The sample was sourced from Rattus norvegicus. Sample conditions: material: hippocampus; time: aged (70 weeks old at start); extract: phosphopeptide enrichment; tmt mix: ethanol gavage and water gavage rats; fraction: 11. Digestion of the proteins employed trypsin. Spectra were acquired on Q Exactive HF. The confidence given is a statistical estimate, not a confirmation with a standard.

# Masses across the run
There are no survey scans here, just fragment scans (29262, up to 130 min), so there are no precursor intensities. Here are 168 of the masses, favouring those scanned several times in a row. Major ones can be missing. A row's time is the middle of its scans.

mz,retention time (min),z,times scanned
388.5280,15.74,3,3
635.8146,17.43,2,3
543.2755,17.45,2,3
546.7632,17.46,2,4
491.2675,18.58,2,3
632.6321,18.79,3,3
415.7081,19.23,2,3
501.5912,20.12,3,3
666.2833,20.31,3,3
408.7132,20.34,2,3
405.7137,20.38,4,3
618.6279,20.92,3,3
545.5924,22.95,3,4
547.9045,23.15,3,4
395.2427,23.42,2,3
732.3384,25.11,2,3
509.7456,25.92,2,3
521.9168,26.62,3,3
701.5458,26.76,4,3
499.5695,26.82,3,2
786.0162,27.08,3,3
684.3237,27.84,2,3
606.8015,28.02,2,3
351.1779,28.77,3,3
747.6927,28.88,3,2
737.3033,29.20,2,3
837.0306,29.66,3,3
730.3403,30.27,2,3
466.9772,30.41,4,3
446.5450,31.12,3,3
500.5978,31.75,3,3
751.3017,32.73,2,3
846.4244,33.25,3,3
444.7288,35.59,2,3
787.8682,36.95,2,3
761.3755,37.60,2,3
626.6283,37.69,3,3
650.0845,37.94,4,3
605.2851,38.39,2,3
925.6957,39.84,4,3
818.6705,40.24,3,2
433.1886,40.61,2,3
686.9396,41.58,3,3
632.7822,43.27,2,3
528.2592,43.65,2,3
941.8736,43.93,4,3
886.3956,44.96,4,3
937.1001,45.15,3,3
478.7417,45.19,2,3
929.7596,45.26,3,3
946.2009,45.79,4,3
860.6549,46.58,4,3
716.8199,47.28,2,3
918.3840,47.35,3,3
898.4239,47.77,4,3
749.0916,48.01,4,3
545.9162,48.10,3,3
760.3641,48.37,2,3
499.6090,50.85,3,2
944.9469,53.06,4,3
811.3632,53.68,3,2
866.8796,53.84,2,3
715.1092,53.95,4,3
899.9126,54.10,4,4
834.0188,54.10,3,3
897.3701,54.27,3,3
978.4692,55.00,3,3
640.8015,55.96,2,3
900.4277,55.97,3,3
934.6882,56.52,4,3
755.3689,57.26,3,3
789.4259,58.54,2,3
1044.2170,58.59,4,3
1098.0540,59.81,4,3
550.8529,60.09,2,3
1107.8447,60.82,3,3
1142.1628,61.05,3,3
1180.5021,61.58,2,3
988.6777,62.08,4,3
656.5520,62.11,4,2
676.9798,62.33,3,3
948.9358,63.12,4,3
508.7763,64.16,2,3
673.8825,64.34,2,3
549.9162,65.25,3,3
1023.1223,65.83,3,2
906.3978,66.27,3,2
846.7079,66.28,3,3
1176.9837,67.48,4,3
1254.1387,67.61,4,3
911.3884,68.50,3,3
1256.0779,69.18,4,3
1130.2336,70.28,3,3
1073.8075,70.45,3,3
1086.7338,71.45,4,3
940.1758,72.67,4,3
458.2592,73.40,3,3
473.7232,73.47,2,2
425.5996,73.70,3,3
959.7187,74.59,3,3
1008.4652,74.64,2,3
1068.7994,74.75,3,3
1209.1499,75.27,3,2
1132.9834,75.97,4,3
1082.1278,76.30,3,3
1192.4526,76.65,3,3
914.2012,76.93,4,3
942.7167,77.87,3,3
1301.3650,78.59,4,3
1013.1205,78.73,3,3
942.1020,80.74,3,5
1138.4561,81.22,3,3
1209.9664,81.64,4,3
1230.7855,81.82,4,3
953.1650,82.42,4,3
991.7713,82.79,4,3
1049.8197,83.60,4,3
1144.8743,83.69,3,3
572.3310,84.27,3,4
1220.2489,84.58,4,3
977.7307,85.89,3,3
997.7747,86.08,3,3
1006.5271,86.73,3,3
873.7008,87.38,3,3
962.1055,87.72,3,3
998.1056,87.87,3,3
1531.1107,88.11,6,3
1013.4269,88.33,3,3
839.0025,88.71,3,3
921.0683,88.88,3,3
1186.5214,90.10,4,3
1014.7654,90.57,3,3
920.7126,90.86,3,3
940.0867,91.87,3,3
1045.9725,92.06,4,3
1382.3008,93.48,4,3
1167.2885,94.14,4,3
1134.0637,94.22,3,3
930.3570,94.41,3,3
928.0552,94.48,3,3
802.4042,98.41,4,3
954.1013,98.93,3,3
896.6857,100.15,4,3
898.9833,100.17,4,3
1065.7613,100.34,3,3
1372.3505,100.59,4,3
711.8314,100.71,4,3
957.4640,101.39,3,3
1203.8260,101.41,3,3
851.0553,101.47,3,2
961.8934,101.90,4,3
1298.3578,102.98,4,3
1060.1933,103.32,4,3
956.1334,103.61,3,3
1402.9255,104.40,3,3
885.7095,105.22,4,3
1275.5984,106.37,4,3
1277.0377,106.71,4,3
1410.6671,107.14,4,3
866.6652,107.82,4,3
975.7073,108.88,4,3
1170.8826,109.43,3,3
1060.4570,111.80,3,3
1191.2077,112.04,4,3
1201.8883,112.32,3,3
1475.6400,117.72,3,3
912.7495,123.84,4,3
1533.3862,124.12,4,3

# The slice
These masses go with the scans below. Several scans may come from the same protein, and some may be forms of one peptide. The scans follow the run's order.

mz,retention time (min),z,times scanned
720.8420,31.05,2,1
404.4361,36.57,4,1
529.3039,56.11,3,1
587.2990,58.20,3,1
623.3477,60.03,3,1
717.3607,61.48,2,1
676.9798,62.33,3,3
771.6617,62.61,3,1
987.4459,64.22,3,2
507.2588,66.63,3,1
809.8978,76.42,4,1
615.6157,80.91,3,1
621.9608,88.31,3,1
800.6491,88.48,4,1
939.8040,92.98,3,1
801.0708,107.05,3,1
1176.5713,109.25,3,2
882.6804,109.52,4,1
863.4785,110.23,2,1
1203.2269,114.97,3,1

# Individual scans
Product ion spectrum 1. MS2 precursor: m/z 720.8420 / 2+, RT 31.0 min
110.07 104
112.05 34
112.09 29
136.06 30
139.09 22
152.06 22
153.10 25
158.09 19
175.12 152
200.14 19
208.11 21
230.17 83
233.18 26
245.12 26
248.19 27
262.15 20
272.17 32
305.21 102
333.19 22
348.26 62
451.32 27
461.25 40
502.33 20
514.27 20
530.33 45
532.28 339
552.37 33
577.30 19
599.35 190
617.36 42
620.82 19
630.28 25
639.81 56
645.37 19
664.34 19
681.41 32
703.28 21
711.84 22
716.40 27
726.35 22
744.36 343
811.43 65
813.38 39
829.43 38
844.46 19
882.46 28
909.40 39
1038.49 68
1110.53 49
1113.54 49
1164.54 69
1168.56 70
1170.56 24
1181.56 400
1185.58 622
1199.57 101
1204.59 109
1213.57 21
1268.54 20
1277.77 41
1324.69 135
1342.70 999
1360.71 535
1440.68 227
Identified fragments:
  744.36 y7+
  532.28 y5+
  1440.68 prec+
  599.35 b3-H3PO4+
  175.12 y1+
  305.21 tag ion
  811.43 b5-H3PO4+
  530.33 b2+
  461.25 y4+
  813.38 y8-H3PO4+
  909.40 b5+
  112.09 Imm-R-NH3
  882.46 b6-H3PO4+
  245.12 y2-NH3+
  630.28 y6-NH3+
  333.19 y3+
  726.35 y7-H2O+
  711.84 prec-H2O++
  514.27 y5-H2O+
  502.33 a2+
  262.15 y2+
  158.09 y1-NH3+
First choice: (+304.21)-PQS(+79.97)PDAQASR
Conf.: 99%
Competing matches: n/a
Source protein: Diacylglycerol kinase (Dgkh, D3ZSZ6)

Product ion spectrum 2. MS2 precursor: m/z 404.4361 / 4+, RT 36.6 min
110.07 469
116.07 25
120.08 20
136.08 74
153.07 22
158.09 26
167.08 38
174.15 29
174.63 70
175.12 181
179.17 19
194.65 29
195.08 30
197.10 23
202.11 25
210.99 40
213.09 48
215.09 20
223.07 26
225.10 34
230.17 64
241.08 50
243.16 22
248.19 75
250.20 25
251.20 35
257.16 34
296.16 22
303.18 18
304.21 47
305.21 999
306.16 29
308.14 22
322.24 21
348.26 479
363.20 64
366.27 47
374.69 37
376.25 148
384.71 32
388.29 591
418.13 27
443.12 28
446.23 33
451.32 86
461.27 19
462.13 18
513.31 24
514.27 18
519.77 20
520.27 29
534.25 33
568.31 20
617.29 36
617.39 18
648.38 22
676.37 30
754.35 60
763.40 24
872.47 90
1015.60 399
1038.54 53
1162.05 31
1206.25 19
Identified fragments:
  305.21 tag ion
  348.26 a1+
  110.07 Imm-H
  175.12 y1+
  376.25 b1+
  136.08 Imm-Y
  754.35 y6-H3PO4+
  617.29 y5-H3PO4+
  257.16 b2++
  534.25 y4+
  676.37 b3+
  306.16 y2+
  158.09 y1-NH3+
  202.11 y3++
  513.31 b2+
  763.40 b4+
  648.38 a3+
First choice: (+304.21)-AHYSHT(+79.97)MPMR
Conf.: 95%
Competing matches: n/a
Source protein: Neuron navigator 1 (Nav1, D4A5I4)

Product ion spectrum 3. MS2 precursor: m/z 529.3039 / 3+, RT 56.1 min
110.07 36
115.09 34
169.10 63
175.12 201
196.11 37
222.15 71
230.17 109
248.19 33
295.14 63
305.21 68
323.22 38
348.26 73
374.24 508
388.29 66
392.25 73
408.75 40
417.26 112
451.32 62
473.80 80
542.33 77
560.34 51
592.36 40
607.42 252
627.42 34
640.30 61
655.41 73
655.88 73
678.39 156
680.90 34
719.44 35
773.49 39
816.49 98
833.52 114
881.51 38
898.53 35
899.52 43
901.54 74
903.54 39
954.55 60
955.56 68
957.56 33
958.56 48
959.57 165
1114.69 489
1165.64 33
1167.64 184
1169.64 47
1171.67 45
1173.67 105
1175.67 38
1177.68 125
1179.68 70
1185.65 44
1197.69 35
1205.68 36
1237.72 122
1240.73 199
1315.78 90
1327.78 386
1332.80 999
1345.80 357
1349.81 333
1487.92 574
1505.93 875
Identified fragments:
  1114.69 y7+
  607.42 y2+
  175.12 y1+
  833.52 y4+
  417.26 y4++
  816.49 y4-NH3+
  473.80 y5++
  542.33 b3-H3PO4+
  655.41 b4-H3PO4+
  305.21 tag ion
  640.30 b3+
  408.75 y4-NH3++
  881.51 b6-H3PO4+
  719.44 y3-NH3+
First choice: (+304.21)-S(+79.97)PALPEK(+304.21)R
Conf.: 99%
Competing matches: n/a
Source protein: Retinoic acid induced 1 (Rai1, A0A0G2K4G0)

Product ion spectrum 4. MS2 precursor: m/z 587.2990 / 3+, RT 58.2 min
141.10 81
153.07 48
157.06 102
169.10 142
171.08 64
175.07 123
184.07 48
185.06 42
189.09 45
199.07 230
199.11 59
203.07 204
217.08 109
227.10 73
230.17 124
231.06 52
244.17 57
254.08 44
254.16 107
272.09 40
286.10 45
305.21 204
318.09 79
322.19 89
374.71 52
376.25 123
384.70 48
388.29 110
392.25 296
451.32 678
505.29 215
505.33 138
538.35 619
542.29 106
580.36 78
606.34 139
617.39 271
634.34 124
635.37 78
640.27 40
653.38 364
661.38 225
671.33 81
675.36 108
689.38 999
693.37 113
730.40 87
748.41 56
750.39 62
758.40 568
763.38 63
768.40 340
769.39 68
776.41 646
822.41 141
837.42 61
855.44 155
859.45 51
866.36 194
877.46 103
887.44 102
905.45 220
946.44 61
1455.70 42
Identified fragments: no ion series assigned
First choice: no reliable match

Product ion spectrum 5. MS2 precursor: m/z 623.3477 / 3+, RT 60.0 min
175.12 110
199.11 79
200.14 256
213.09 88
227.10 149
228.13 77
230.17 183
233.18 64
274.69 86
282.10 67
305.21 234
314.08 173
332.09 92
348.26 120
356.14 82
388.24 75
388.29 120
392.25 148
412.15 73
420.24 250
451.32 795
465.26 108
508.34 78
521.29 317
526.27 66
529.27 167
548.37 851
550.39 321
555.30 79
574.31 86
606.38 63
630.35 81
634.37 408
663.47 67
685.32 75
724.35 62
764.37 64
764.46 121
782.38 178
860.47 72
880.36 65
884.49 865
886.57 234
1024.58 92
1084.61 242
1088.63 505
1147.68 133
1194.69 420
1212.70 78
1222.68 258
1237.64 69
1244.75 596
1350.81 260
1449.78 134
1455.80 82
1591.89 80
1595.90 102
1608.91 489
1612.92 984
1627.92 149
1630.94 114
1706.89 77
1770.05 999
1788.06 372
Identified fragments:
  884.49 b6-H3PO4+
  548.37 y2+
  451.32 y1+
  1350.81 y11-H3PO4+
  1222.68 b10-H3PO4+
  420.24 b1+
  305.21 tag ion
  886.57 y6+
  392.25 a1+
  274.69 y2++
  630.35 b3-NH3+
  555.30 b9-H3PO4++
First choice: (+304.21)-DARPAS(+79.97)PAGIPK(+304.21)
Conf.: 90%
Competing matches: n/a
Source protein: Tetratricopeptide repeat domain 9 (Ttc9, D3ZS76)

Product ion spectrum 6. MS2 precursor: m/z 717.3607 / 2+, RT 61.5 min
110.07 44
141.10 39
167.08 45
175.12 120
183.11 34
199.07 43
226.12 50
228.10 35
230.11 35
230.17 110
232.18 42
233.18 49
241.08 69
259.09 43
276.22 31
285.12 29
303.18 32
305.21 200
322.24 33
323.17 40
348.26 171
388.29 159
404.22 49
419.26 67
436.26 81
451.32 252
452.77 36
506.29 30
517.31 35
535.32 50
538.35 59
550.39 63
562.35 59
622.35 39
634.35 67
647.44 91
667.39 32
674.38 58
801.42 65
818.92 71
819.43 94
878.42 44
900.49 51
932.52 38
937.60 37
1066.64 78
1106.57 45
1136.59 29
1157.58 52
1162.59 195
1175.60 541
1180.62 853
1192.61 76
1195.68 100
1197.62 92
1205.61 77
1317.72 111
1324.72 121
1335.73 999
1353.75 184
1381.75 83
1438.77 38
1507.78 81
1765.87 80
Identified fragments:
  305.21 tag ion
  175.12 y1+
  819.43 b5-H3PO4+
  436.26 b1+
  801.42 y7-H3PO4+
  900.49 y8-H3PO4+
  535.32 b2+
  404.22 y3+
  622.35 b3+
  932.52 b6-H3PO4+
  517.31 y4+
  303.18 y2+
First choice: (+304.21)-MVSQS(+79.97)ITQR
Conf.: 90%
Competing matches: n/a
Source protein: Histamine H3 receptor (Hrh3, Q9QYN8)

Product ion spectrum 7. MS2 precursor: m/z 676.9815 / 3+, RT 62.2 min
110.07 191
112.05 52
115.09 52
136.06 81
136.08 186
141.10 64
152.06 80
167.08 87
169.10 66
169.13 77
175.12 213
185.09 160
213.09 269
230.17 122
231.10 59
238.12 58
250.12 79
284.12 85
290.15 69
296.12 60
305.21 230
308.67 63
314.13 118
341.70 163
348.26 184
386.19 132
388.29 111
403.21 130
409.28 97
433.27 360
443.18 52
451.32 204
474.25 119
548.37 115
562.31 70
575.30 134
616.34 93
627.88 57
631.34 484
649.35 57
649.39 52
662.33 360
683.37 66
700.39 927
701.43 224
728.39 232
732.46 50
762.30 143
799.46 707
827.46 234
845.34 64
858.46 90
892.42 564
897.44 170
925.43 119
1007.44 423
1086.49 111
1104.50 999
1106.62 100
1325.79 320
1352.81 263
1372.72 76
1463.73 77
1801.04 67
Identified fragments:
  1104.50 y10+
  892.42 y8+
  631.34 b3-H3PO4+
  1007.44 y9+
  662.33 y6+
  433.27 b1+
  213.09 int PD
  827.46 b5-H3PO4+
  728.39 b4-H3PO4+
  305.21 tag ion
  175.12 y1+
  897.44 a5+
  185.09 int PD-CO
  575.30 y5+
  386.19 y3-NH3+
  403.21 y3+
  925.43 b5+
  474.25 y4+
  314.13 int PDT
  1086.49 y10-H2O+
  562.31 b2+
  169.10 int AP
  141.10 int AP-CO
  296.12 int PDT-H2O
  231.10 int TE
  443.18 int PDTE
First choice: (+304.21)-QES(+79.97)PVPDTESTAPMR
Conf.: 99%
Competing matches: n/a
Source protein: Microtubule-associated protein 1A (Map1a, P34926)

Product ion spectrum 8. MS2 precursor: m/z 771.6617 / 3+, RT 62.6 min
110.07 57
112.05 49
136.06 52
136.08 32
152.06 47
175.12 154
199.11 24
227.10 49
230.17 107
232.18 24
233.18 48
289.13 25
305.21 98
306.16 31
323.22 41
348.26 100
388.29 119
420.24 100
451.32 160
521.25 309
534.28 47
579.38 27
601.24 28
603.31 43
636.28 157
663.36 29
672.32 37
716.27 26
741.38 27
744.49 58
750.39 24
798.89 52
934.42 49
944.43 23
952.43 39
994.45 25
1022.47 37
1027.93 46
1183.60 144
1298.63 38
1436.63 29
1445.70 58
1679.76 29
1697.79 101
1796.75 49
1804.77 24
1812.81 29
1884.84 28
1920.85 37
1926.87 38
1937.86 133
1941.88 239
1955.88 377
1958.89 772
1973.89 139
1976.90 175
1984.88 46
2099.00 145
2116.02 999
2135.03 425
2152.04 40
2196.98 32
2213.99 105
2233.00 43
Identified fragments:
  521.25 y4+
  636.28 y5+
  175.12 y1+
  1183.60 y7+
  420.24 b1+
  305.21 tag ion
  1445.70 y9+
  534.28 b2+
  603.31 b3-H3PO4+
  1298.63 y8+
  306.16 y2+
  289.13 y2-NH3+
First choice: (+304.21)-DNS(+79.97)S(+79.97)FDK(+304.21)DDSQMR
Conf.: 99%
Competing matches: n/a
Source protein: R3H domain containing 1 (R3hdm1, F1LNT3)

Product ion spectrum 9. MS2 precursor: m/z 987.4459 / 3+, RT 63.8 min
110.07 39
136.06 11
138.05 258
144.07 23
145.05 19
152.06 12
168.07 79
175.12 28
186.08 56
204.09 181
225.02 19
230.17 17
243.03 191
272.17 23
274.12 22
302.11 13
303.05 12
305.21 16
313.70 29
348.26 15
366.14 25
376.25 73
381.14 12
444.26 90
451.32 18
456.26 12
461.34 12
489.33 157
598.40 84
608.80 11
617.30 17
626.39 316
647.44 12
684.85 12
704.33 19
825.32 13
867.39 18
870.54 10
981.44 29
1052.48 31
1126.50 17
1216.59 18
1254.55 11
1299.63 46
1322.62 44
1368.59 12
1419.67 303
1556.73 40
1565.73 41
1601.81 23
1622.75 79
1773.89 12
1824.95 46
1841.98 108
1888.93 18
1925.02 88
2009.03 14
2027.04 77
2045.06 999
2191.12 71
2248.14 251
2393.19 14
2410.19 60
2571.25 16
Identified fragments: no ion series assigned
First choice: not identified

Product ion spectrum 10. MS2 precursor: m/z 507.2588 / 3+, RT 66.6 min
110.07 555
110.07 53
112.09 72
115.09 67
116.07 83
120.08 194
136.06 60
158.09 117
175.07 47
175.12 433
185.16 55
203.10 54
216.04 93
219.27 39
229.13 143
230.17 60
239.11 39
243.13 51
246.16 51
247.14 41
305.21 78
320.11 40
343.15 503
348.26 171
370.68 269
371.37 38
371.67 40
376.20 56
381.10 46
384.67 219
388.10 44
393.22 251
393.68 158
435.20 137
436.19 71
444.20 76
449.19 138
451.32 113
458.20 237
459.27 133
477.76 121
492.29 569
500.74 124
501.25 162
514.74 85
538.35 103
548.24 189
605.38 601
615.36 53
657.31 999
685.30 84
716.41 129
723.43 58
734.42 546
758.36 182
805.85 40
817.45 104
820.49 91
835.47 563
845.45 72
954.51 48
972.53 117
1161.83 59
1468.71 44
Identified fragments:
  657.31 a2+
  605.38 y5+
  492.29 y4+
  835.47 y7+
  110.07 Imm-H
  734.42 y6+
  343.15 b2++
  175.12 y1+
  393.22 y3+
  458.20 b4++
  384.67 b3-H2O++
  120.08 Imm-F
  548.24 b1+
  758.36 a3+
  501.25 prec-H2O+++
  393.68 b3++
  229.13 y2-NH3+
  449.19 b4-H2O++
  716.41 y6-H2O+
  477.76 y8-H2O++
  158.09 y1-NH3+
  972.53 y8+
  817.45 y7-H2O+
  216.04 Imm-Y(ph)
  514.74 b5++
  685.30 b2+
  305.21 tag ion
  112.09 Imm-R-NH3
  376.20 y3-NH3+
  246.16 y2+
  243.13 int EI
  954.51 y8-H2O+
  247.14 int VF
  239.11 int HT
First choice: (+304.21)-Y(+79.97)HTEIVFAR
Conf.: 99%
Competing matches: n/a
Source protein: Sodium/potassium-transporting ATPase subunit alpha-1 (Atp1a1, P06685)

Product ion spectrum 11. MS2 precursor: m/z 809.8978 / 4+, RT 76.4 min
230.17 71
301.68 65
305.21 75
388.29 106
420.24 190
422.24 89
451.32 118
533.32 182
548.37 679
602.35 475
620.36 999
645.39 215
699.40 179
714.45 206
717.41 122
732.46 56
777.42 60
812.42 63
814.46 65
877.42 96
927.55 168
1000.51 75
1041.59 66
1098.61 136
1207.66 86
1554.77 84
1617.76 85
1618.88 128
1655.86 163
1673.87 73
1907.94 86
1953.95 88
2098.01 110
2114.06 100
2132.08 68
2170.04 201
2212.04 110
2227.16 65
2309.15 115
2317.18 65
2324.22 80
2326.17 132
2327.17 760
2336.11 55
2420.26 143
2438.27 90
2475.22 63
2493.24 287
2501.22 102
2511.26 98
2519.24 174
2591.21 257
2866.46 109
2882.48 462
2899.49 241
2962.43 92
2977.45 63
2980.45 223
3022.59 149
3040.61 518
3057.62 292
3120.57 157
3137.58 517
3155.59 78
Identified fragments:
  620.36 b3+
  2327.17 b19-H3PO4+
  548.37 y2+
  602.35 b3-H2O+
  2591.21 b21-H3PO4+
  714.45 y4-H3PO4+
  420.24 b1+
  533.32 b2+
  699.40 b4-H2O+
  2519.24 y20-H3PO4+
  927.55 b6+
  1098.61 b8+
  717.41 b4+
  451.32 y1+
  2212.04 y17-H3PO4+
  2098.01 y16-H3PO4+
  877.42 y12-H3PO4++
  422.24 int PPLN
  1953.95 y14-H3PO4+
  1207.66 y7-H3PO4+
  305.21 tag ion
  1041.59 b7+
  814.46 b5+
  812.42 y4+
First choice: (+304.21)-DLSPPLNGSTVSC(+57.02)SPDRRT(+79.97)PS(+79.97)PK(+304.21)
Conf.: 60%
Competing matches: (+304.21)-DLSPPLNGSTVSC(+57.02)S(+79.97)PDRRTPS(+79.97)PK(+304.21), 20%; (+304.21)-DLSPPLNGSTVS(+79.97)C(+57.02)SPDRRTPS(+79.97)PK(+304.21), 5%
The doubt is over which residue is modified.
Source protein: Microtubule-associated protein 1A (Map1a, P34926)

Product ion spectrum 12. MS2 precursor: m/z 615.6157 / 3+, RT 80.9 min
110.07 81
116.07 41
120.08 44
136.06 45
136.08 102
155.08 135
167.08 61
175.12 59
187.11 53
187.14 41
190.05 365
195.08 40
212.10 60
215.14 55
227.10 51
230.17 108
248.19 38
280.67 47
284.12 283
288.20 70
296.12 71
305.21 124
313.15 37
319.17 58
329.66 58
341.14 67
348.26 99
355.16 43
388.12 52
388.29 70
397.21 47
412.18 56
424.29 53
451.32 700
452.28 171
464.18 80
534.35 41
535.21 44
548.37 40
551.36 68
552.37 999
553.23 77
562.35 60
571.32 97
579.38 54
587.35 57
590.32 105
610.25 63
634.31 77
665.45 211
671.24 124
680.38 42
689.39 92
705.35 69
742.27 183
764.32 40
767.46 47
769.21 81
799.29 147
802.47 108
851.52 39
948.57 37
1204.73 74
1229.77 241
Identified fragments:
  552.37 y2+
  451.32 y1+
  190.05 b1+
  284.12 int PEG
  665.45 y3+
  742.27 b7-H3PO4+
  799.29 b8-H3PO4+
  155.08 int GP
  671.24 b6-H3PO4+
  305.21 tag ion
  769.21 b6+
  341.14 int GPGE
  212.10 int GPG
  412.18 int PEGAG
  215.14 int IT
  388.12 b3-H3PO4+
  227.10 int PE
  397.21 int PGEI
  355.16 int PEGA
  680.38 y11++
  187.14 int IT-CO
  534.35 y2-H2O+
  851.52 y5+
  948.57 y6+
First choice: (+42.01)-M(+15.99)ES(+79.97)PEGAGPGEITK(+304.21)
Conf.: 99%
Competing matches: n/a
Source protein: Dysbindin domain-containing protein 1 (Dbndd1, Q5M831)

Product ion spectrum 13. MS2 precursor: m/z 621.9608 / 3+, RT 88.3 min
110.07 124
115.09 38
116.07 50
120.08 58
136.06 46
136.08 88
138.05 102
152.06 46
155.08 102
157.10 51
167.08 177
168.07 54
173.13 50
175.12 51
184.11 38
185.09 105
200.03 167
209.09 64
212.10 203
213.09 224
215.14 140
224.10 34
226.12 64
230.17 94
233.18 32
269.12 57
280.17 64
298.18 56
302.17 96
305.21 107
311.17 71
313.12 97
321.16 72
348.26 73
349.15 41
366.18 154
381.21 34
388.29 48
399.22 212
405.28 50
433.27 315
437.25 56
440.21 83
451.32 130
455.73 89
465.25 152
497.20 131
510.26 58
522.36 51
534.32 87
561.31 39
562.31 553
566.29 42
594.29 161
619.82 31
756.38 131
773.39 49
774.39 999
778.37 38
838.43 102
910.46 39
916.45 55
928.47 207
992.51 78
Identified fragments:
  774.39 b4+
  562.31 b2+
  433.27 b1+
  213.09 int PD
  399.22 y4-H3PO4+
  928.47 b6+
  212.10 int PN
  167.08 int PS-H2O
  200.03 y1+
  594.29 int PGPNVE
  366.18 int PGPN
  465.25 int PGPNV
  215.14 y2-H3PO4+
  756.38 b4-H2O+
  497.20 y4+
  305.21 tag ion
  185.09 int PS
  838.43 y8-H3PO4+
  155.08 int PG
  313.12 y2+
  302.17 y3-H3PO4+
  534.32 a2+
  440.21 int PNVE
  992.51 y10-H3PO4+
  311.17 int PNV
  280.17 int PSI-H2O
  269.12 int GPN
  298.18 int PSI
  157.10 int PS-CO
  405.28 a1+
  910.46 b6-H2O+
  184.11 int PN-CO
First choice: (+304.21)-QEPDPGPNVEPSIT(+79.97)
Conf.: 85%
Competing matches: (+304.21)-QEPDPGPNVEPS(+79.97)IT, 10%
The doubt is over which residue is modified.
Source protein: Microtubule-associated protein 1A (Map1a, P34926)

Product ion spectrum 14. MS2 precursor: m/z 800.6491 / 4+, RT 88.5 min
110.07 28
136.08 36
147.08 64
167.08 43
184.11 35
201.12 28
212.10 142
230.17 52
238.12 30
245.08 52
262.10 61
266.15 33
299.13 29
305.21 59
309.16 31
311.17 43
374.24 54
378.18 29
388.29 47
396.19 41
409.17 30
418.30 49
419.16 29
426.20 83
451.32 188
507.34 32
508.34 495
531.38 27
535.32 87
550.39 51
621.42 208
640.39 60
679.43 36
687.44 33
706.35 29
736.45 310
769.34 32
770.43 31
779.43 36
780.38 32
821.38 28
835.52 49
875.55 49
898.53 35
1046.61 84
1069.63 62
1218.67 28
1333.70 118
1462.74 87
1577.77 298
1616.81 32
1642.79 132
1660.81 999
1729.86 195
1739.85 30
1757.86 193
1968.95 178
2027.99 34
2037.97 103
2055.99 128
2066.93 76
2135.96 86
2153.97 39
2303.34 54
Identified fragments:
  1660.81 b12-H3PO4+
  508.34 y2+
  736.45 y4+
  1577.77 b11+
  621.42 y3+
  1757.86 b13-H3PO4+
  451.32 y1+
  1968.95 b15-H3PO4+
  212.10 int PN
  2055.99 b16-H3PO4+
  1333.70 b9+
  1462.74 b10+
  2135.96 b16-H2O+
  1046.61 y7+
  426.20 int PNVD
  2066.93 b15+
  305.21 tag ion
  245.08 int DE
  418.30 b1+
  835.52 y5+
  311.17 int PNV
  396.19 int PPNS
  2153.97 b16+
  184.11 int PN-CO
  780.38 b11-H2O++
  309.16 int PPN
  299.13 int PNS
  1218.67 b8+
  531.38 b2+
First choice: (+304.21)-LLNSTNRDDEDT(+79.97)PPNSPNVDLGK(+304.21)
Conf.: 80%
Competing matches: (+304.21)-LLNSTNRDDEDTPPNS(+79.97)PNVDLGK(+304.21), 15%
The doubt is over which residue is modified.
Source protein: FYVE, RhoGEF and PH domain-containing protein 1 (Fgd1, A0A8I5ZMG2)

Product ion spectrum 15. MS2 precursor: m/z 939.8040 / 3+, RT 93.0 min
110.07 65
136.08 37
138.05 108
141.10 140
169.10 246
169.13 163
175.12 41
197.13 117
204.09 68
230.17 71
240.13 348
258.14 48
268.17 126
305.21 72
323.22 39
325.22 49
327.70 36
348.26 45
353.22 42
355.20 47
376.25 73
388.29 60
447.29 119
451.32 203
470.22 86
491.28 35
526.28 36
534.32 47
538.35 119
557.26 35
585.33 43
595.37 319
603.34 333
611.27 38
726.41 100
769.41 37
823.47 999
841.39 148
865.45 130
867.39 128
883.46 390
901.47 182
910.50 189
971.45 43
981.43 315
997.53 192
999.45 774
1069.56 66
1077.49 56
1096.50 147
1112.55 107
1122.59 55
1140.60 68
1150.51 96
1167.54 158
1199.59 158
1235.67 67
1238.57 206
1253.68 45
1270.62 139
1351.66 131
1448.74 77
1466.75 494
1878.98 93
Identified fragments:
  823.47 y5+
  999.45 b7+
  1466.75 y12+
  240.13 int PAA
  603.34 b4-H3PO4+
  595.37 y3+
  981.43 b7-H2O+
  169.10 int PA
  1238.57 b10+
  451.32 y1+
  997.53 y7+
  910.50 y6+
  901.47 b7-H3PO4+
  169.13 int PV-CO
  1167.54 b9+
  1199.59 y9+
  1096.50 b8+
  141.10 int PA-CO
  1270.62 y10+
  1351.66 b11+
  867.39 b6-H2O+
  268.17 int PVA
  538.35 y2+
  447.29 b2+
  197.13 int PV
  1112.55 y8+
  726.41 y4+
  1150.51 b9-NH3+
  470.22 int PVASD
  376.25 b1+
  305.21 tag ion
  1140.60 b10-H3PO4+
  1069.56 b9-H3PO4+
  258.14 int VAS
  534.32 b3+
  355.20 y4-NH3++
  348.26 a1+
  1253.68 b11-H3PO4+
  971.45 a7+
  353.22 int PAAL
  557.26 int PVASDS
First choice: (+304.21)-AASS(+79.97)PSNPAALPVASDSSPMGSK(+304.21)
Conf.: 98%
Competing matches: n/a
Source protein: Retinoic acid induced 1 (Rai1, A0A0G2K4G0)

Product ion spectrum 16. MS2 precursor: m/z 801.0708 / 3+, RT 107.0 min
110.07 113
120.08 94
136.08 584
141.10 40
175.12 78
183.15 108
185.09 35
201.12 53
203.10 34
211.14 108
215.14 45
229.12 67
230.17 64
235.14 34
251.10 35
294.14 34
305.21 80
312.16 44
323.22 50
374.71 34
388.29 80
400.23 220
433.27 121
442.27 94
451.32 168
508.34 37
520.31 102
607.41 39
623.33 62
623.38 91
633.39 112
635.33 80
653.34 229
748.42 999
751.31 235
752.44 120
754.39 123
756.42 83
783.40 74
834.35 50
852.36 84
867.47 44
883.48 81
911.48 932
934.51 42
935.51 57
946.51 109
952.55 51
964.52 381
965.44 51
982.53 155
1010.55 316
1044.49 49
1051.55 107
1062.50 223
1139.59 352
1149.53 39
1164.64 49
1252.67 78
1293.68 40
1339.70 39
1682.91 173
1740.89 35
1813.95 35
Identified fragments:
  748.42 b4+
  911.48 b5+
  136.08 Imm-Y
  964.52 y9-H3PO4+
  1139.59 b7+
  1010.55 b6+
  751.31 y6+
  653.34 y6-H3PO4+
  1062.50 y9+
  400.23 y3+
  754.39 y7-H3PO4+
  433.27 b1+
  633.39 b3+
  183.15 int PL-CO
  211.14 int PL
  1051.55 y10-H3PO4+
  520.31 b2+
  852.36 y7+
  883.48 a5+
  305.21 tag ion
  1252.67 b8+
  175.12 y1+
  229.12 int LD
  201.12 int SL
  965.44 y8+
  834.35 y7-H2O+
  1044.49 y9-H2O+
  1164.64 y11-H3PO4+
  215.14 int LT
  867.47 y8-H3PO4+
  1293.68 y12-H3PO4+
  1339.70 b9+
  1149.53 y10+
  185.09 int SP
First choice: (+304.21)-QSLDYVELSPLTPSS(+79.97)PQR
Conf.: 90%
Competing matches: (+304.21)-QSLDYVELSPLTPS(+79.97)SPQR, 10%
The doubt is over which residue is modified.
Source protein: TRIO and F-actin binding protein (Triobp, A0ABK0LC42)

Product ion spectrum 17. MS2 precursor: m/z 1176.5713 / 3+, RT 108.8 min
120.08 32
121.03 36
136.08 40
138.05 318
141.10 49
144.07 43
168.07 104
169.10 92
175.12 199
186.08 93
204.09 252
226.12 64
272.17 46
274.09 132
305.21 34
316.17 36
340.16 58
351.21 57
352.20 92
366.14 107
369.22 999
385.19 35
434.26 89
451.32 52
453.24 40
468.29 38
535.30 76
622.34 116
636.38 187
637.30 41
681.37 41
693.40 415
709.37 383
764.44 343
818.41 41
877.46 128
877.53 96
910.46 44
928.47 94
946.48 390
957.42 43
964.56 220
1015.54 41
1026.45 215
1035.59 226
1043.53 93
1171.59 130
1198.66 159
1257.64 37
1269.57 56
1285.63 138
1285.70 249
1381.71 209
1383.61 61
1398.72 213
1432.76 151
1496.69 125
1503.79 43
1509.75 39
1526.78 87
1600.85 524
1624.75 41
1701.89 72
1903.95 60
Identified fragments:
  369.22 y3+
  1600.85 y16+
  693.40 y7+
  946.48 b7-H3PO4+
  709.37 b4+
  764.44 y8+
  1285.70 y13+
  1035.59 y11+
  964.56 y10+
  1026.45 b7-H2O+
  1398.72 b11-H3PO4+
  175.12 y1+
  636.38 y6+
  1198.66 y12+
  1432.76 y14+
  1285.63 b10-H3PO4+
  1171.59 b9-H3PO4+
  877.46 b6+
  1496.69 b11+
  622.34 b3+
  877.53 y9+
  1043.53 b8-H3PO4+
  169.10 int PA
  352.20 y3-NH3+
  434.26 b1+
  1526.78 b12-H3PO4+
  535.30 b2+
  1701.89 y17+
  226.12 int PQ
  1383.61 b10+
  1903.95 y19+
  340.16 int PQN
  351.21 y3-H2O+
  1269.57 b9+
  141.10 int PA-CO
  272.17 y2+
  1503.79 y15+
  637.30 int PAFSYA
  681.37 a4+
  1624.75 b12+
  136.08 Imm-Y
  453.24 int PQNL
  468.29 y4+
  316.17 int PAF
  305.21 tag ion
  120.08 Imm-F
First choice: (+304.21)-ETSSPAS(+79.97)PQNLQSDTPAFSYASLAGPAVPPR
Conf.: 95%
Competing matches: (+304.21)-ETSS(+79.97)PASPQNLQSDTPAFSYASLAGPAVPPR, 5%
The doubt is over which residue is modified.
Source protein: Microtubule-associated protein 1A (Map1a, P34926)

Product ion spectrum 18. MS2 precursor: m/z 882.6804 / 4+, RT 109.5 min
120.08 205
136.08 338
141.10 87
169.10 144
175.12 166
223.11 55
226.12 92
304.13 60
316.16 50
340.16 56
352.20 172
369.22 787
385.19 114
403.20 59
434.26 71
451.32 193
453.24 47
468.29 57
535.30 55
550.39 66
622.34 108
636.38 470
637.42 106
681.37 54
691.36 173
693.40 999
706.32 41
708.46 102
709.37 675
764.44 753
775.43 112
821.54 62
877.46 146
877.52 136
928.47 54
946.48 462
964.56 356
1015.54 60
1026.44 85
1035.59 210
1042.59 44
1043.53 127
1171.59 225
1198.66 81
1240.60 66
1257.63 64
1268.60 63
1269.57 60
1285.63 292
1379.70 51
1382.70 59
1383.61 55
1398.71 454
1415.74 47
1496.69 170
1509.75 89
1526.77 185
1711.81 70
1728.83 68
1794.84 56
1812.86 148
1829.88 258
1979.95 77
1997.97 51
Same neutral mass as scan 17, at another charge. Shared peaks include scan 17's y4+, y6+, y7+, y8+, y9+, y10+, y11+ and y12+.
Identified fragments:
  693.40 y7+
  369.22 y3+
  764.44 y8+
  709.37 b4+
  636.38 y6+
  946.48 b7-H3PO4+
  1398.71 b11-H3PO4+
  964.56 y10+
  136.08 Imm-Y
  1285.63 b10-H3PO4+
  1829.88 b15-H3PO4+
  1171.59 b9-H3PO4+
  1035.59 y11+
  120.08 Imm-F
  1526.77 b12-H3PO4+
  691.36 b4-H2O+
  352.20 y3-NH3+
  1496.69 b11+
  175.12 y1+
  877.46 b6+
  169.10 int PA
  877.52 y9+
  1043.53 b8-H3PO4+
  622.34 b3+
  226.12 int PQ
  141.10 int PA-CO
  1026.44 b7-H2O+
  1198.66 y12+
  434.26 b1+
  1728.83 b14-H3PO4+
  1269.57 b9+
  403.20 int PAFS
  468.29 y4+
  340.16 int PQN
  535.30 b2+
  1383.61 b10+
  681.37 a4+
  1997.97 b17-H3PO4+
  316.16 int PAF
  1415.74 y14-NH3+
  453.24 int PQNL
First choice: (+304.21)-ETSSPAS(+79.97)PQNLQSDTPAFSYASLAGPAVPPR
Conf.: 99%
Competing matches: n/a
Source protein: Microtubule-associated protein 1A (Map1a, P34926)

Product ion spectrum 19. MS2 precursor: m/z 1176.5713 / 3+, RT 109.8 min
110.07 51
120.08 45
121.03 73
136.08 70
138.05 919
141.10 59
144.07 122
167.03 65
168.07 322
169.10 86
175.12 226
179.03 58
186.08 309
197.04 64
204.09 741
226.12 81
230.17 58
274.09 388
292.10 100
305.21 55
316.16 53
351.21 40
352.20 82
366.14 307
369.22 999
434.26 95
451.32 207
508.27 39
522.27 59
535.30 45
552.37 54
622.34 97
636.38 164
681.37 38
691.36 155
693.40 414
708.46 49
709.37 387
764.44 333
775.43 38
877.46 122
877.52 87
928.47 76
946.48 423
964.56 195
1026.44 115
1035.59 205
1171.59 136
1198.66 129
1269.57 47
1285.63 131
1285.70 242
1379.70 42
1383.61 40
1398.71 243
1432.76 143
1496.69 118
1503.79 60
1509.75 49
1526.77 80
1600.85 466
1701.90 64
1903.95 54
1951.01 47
Same precursor as scan 17. Shared peaks include that scan's y11+, y12+, y13+, y14+, y15+, y16+, y17+ and y19+.
Identified fragments:
  369.22 y3+
  1600.85 y16+
  946.48 b7-H3PO4+
  693.40 y7+
  709.37 b4+
  764.44 y8+
  1398.71 b11-H3PO4+
  1285.70 y13+
  175.12 y1+
  1035.59 y11+
  964.56 y10+
  636.38 y6+
  691.36 b4-H2O+
  1432.76 y14+
  1171.59 b9-H3PO4+
  1285.63 b10-H3PO4+
  1198.66 y12+
  877.46 b6+
  1496.69 b11+
  1026.44 b7-H2O+
  622.34 b3+
  434.26 b1+
  877.52 y9+
  169.10 int PA
  352.20 y3-NH3+
  226.12 int PQ
  1526.77 b12-H3PO4+
  136.08 Imm-Y
  1701.90 y17+
  1503.79 y15+
  141.10 int PA-CO
  305.21 tag ion
  1903.95 y19+
  316.16 int PAF
  1269.57 b9+
  120.08 Imm-F
  535.30 b2+
  351.21 y3-H2O+
  1383.61 b10+
  681.37 a4+
First choice: (+304.21)-ETSSPAS(+79.97)PQNLQSDTPAFSYASLAGPAVPPR
Conf.: 99%
Competing matches: n/a
Source protein: Microtubule-associated protein 1A (Map1a, P34926)

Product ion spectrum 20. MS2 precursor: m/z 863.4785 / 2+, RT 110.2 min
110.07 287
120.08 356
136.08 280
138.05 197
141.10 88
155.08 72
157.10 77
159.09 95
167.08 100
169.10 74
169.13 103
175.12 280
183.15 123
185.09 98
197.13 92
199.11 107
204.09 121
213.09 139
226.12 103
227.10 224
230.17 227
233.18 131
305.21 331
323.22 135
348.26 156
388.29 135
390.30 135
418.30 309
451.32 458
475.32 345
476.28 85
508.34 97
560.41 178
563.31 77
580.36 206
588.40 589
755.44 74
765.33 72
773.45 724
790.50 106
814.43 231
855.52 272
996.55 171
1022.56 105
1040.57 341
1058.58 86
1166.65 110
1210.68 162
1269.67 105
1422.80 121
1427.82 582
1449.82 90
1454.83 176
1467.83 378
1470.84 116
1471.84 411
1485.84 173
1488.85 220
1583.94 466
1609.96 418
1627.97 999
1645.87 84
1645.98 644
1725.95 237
Identified fragments:
  773.45 y7+
  588.40 b3+
  475.32 b2+
  1040.57 y10-H3PO4+
  305.21 tag ion
  418.30 b1+
  175.12 y1+
  855.52 b6-H3PO4+
  1725.95 prec+
  560.41 a3+
  1210.68 y12-H3PO4+
  390.30 a1+
  476.28 y4+
  563.31 y5+
  755.44 y7-H2O+
First choice: (+304.21)-LGLPTS(+79.97)PLSSTLR
Conf.: 90%
Competing matches: (+304.21)-LGLPT(+79.97)SPLSSTLR, 10%
The doubt is over which residue is modified.
Source protein: Centrosomal protein 135 (Cep135, A0A8I6AQK7)

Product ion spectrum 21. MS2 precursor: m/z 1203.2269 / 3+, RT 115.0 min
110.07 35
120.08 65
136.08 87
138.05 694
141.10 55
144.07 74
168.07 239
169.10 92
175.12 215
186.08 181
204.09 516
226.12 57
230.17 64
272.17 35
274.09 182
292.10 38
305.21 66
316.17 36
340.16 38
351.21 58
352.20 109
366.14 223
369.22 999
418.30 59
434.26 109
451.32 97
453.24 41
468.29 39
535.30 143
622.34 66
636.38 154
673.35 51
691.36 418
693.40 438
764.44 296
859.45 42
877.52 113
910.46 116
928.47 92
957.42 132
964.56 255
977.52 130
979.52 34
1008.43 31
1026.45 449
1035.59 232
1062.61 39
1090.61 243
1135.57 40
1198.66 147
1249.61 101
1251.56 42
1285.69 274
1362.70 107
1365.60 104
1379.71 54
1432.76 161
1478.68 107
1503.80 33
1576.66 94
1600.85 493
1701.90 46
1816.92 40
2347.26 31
Compared with scan 18, the neutral mass is about 79.97 Da heavier. Recurring here: that scan's y4+, y6+, y7+, y8+, y9+, y10+, y11+ and y12+. Shifted by that mass: that scan's b6+ to 957.42, b11+ to 1576.66.
Identified fragments:
  369.22 y3+
  1600.85 y16+
  1026.45 b7-H3PO4+
  693.40 y7+
  691.36 b4-H3PO4+
  764.44 y8+
  1285.69 y13+
  964.56 y10+
  1035.59 y11+
  175.12 y1+
  1432.76 y14+
  636.38 y6+
  1198.66 y12+
  535.30 b2+
  957.42 b6+
  877.52 y9+
  352.20 y3-NH3+
  434.26 b1+
  1478.68 b11-H3PO4+
  1365.60 b10-H3PO4+
  1576.66 b11+
  169.10 int PA
  136.08 Imm-Y
  622.34 b3+
  305.21 tag ion
  120.08 Imm-F
  351.21 y3-H2O+
  226.12 int PQ
  141.10 int PA-CO
  1701.90 y17+
  1251.56 b9-H3PO4+
  859.45 b6-H3PO4+
  453.24 int PQNL
  1816.92 y18+
  468.29 y4+
  340.16 int PQN
  316.17 int PAF
  272.17 y2+
  1503.80 y15+
First choice: (+304.21)-ETSS(+79.97)PAS(+79.97)PQNLQSDTPAFSYASLAGPAVPPR
Conf.: 98%
Competing matches: n/a
Source protein: Microtubule-associated protein 1A (Map1a, P34926)

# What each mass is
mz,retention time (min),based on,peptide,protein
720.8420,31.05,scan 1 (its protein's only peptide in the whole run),(+304.21)-PQS(+79.97)PDAQASR,Dgkh (rests on one peptide)
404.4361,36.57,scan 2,(+304.21)-AHYSHT(+79.97)MPMR,Nav1
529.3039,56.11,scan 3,(+304.21)-S(+79.97)PALPEK(+304.21)R,Rai1
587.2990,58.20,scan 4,unknown,-
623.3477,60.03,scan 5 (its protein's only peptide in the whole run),(+304.21)-DARPAS(+79.97)PAGIPK(+304.21),Ttc9 (rests on one peptide)
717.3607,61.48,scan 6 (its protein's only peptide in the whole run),(+304.21)-MVSQS(+79.97)ITQR,Hrh3 (rests on one peptide)
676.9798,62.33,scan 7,(+304.21)-QES(+79.97)PVPDTESTAPMR,Map1a
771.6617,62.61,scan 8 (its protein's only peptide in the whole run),(+304.21)-DNS(+79.97)S(+79.97)FDK(+304.21)DDSQMR,R3hdm1 (rests on one peptide)
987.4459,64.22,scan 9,unknown,-
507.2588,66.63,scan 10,(+304.21)-Y(+79.97)HTEIVFAR,Atp1a1
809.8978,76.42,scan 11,(+304.21)-DLSPPLNGSTVSC(+57.02)SPDRRT(+79.97)PS(+79.97)PK(+304.21) (site uncertain),Map1a
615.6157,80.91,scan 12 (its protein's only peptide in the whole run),(+42.01)-M(+15.99)ES(+79.97)PEGAGPGEITK(+304.21),Dbndd1 (rests on one peptide)
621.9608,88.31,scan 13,(+304.21)-QEPDPGPNVEPSIT(+79.97) (site uncertain),Map1a
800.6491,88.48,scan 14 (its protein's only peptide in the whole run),(+304.21)-LLNSTNRDDEDT(+79.97)PPNSPNVDLGK(+304.21) (site uncertain),Fgd1 (rests on one peptide)
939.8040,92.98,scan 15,(+304.21)-AASS(+79.97)PSNPAALPVASDSSPMGSK(+304.21),Rai1
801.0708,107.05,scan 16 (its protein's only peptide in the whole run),(+304.21)-QSLDYVELSPLTPSS(+79.97)PQR (site uncertain),Triobp (rests on one peptide)
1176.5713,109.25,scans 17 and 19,(+304.21)-ETSSPAS(+79.97)PQNLQSDTPAFSYASLAGPAVPPR,Map1a
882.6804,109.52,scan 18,(+304.21)-ETSSPAS(+79.97)PQNLQSDTPAFSYASLAGPAVPPR,Map1a
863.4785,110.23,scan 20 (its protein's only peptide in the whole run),(+304.21)-LGLPTS(+79.97)PLSSTLR (site uncertain),Cep135 (rests on one peptide)
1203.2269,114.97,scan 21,(+304.21)-ETSS(+79.97)PAS(+79.97)PQNLQSDTPAFSYASLAGPAVPPR,Map1a

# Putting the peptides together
- Scans 3 and 15: 2 peptides of Retinoic acid induced 1 (Rai1, A0A0G2K4G0). These scans cover residues 1086-1108 and 1330-1337 of its 1887 residues.
- Scans 7, 11, 13, 17, 18, 19 and 21: 4 peptides of Microtubule-associated protein 1A (Map1a, P34926). These scans cover residues 1782-1796, 1982-2026 and 2041-2063 of its 2774 residues.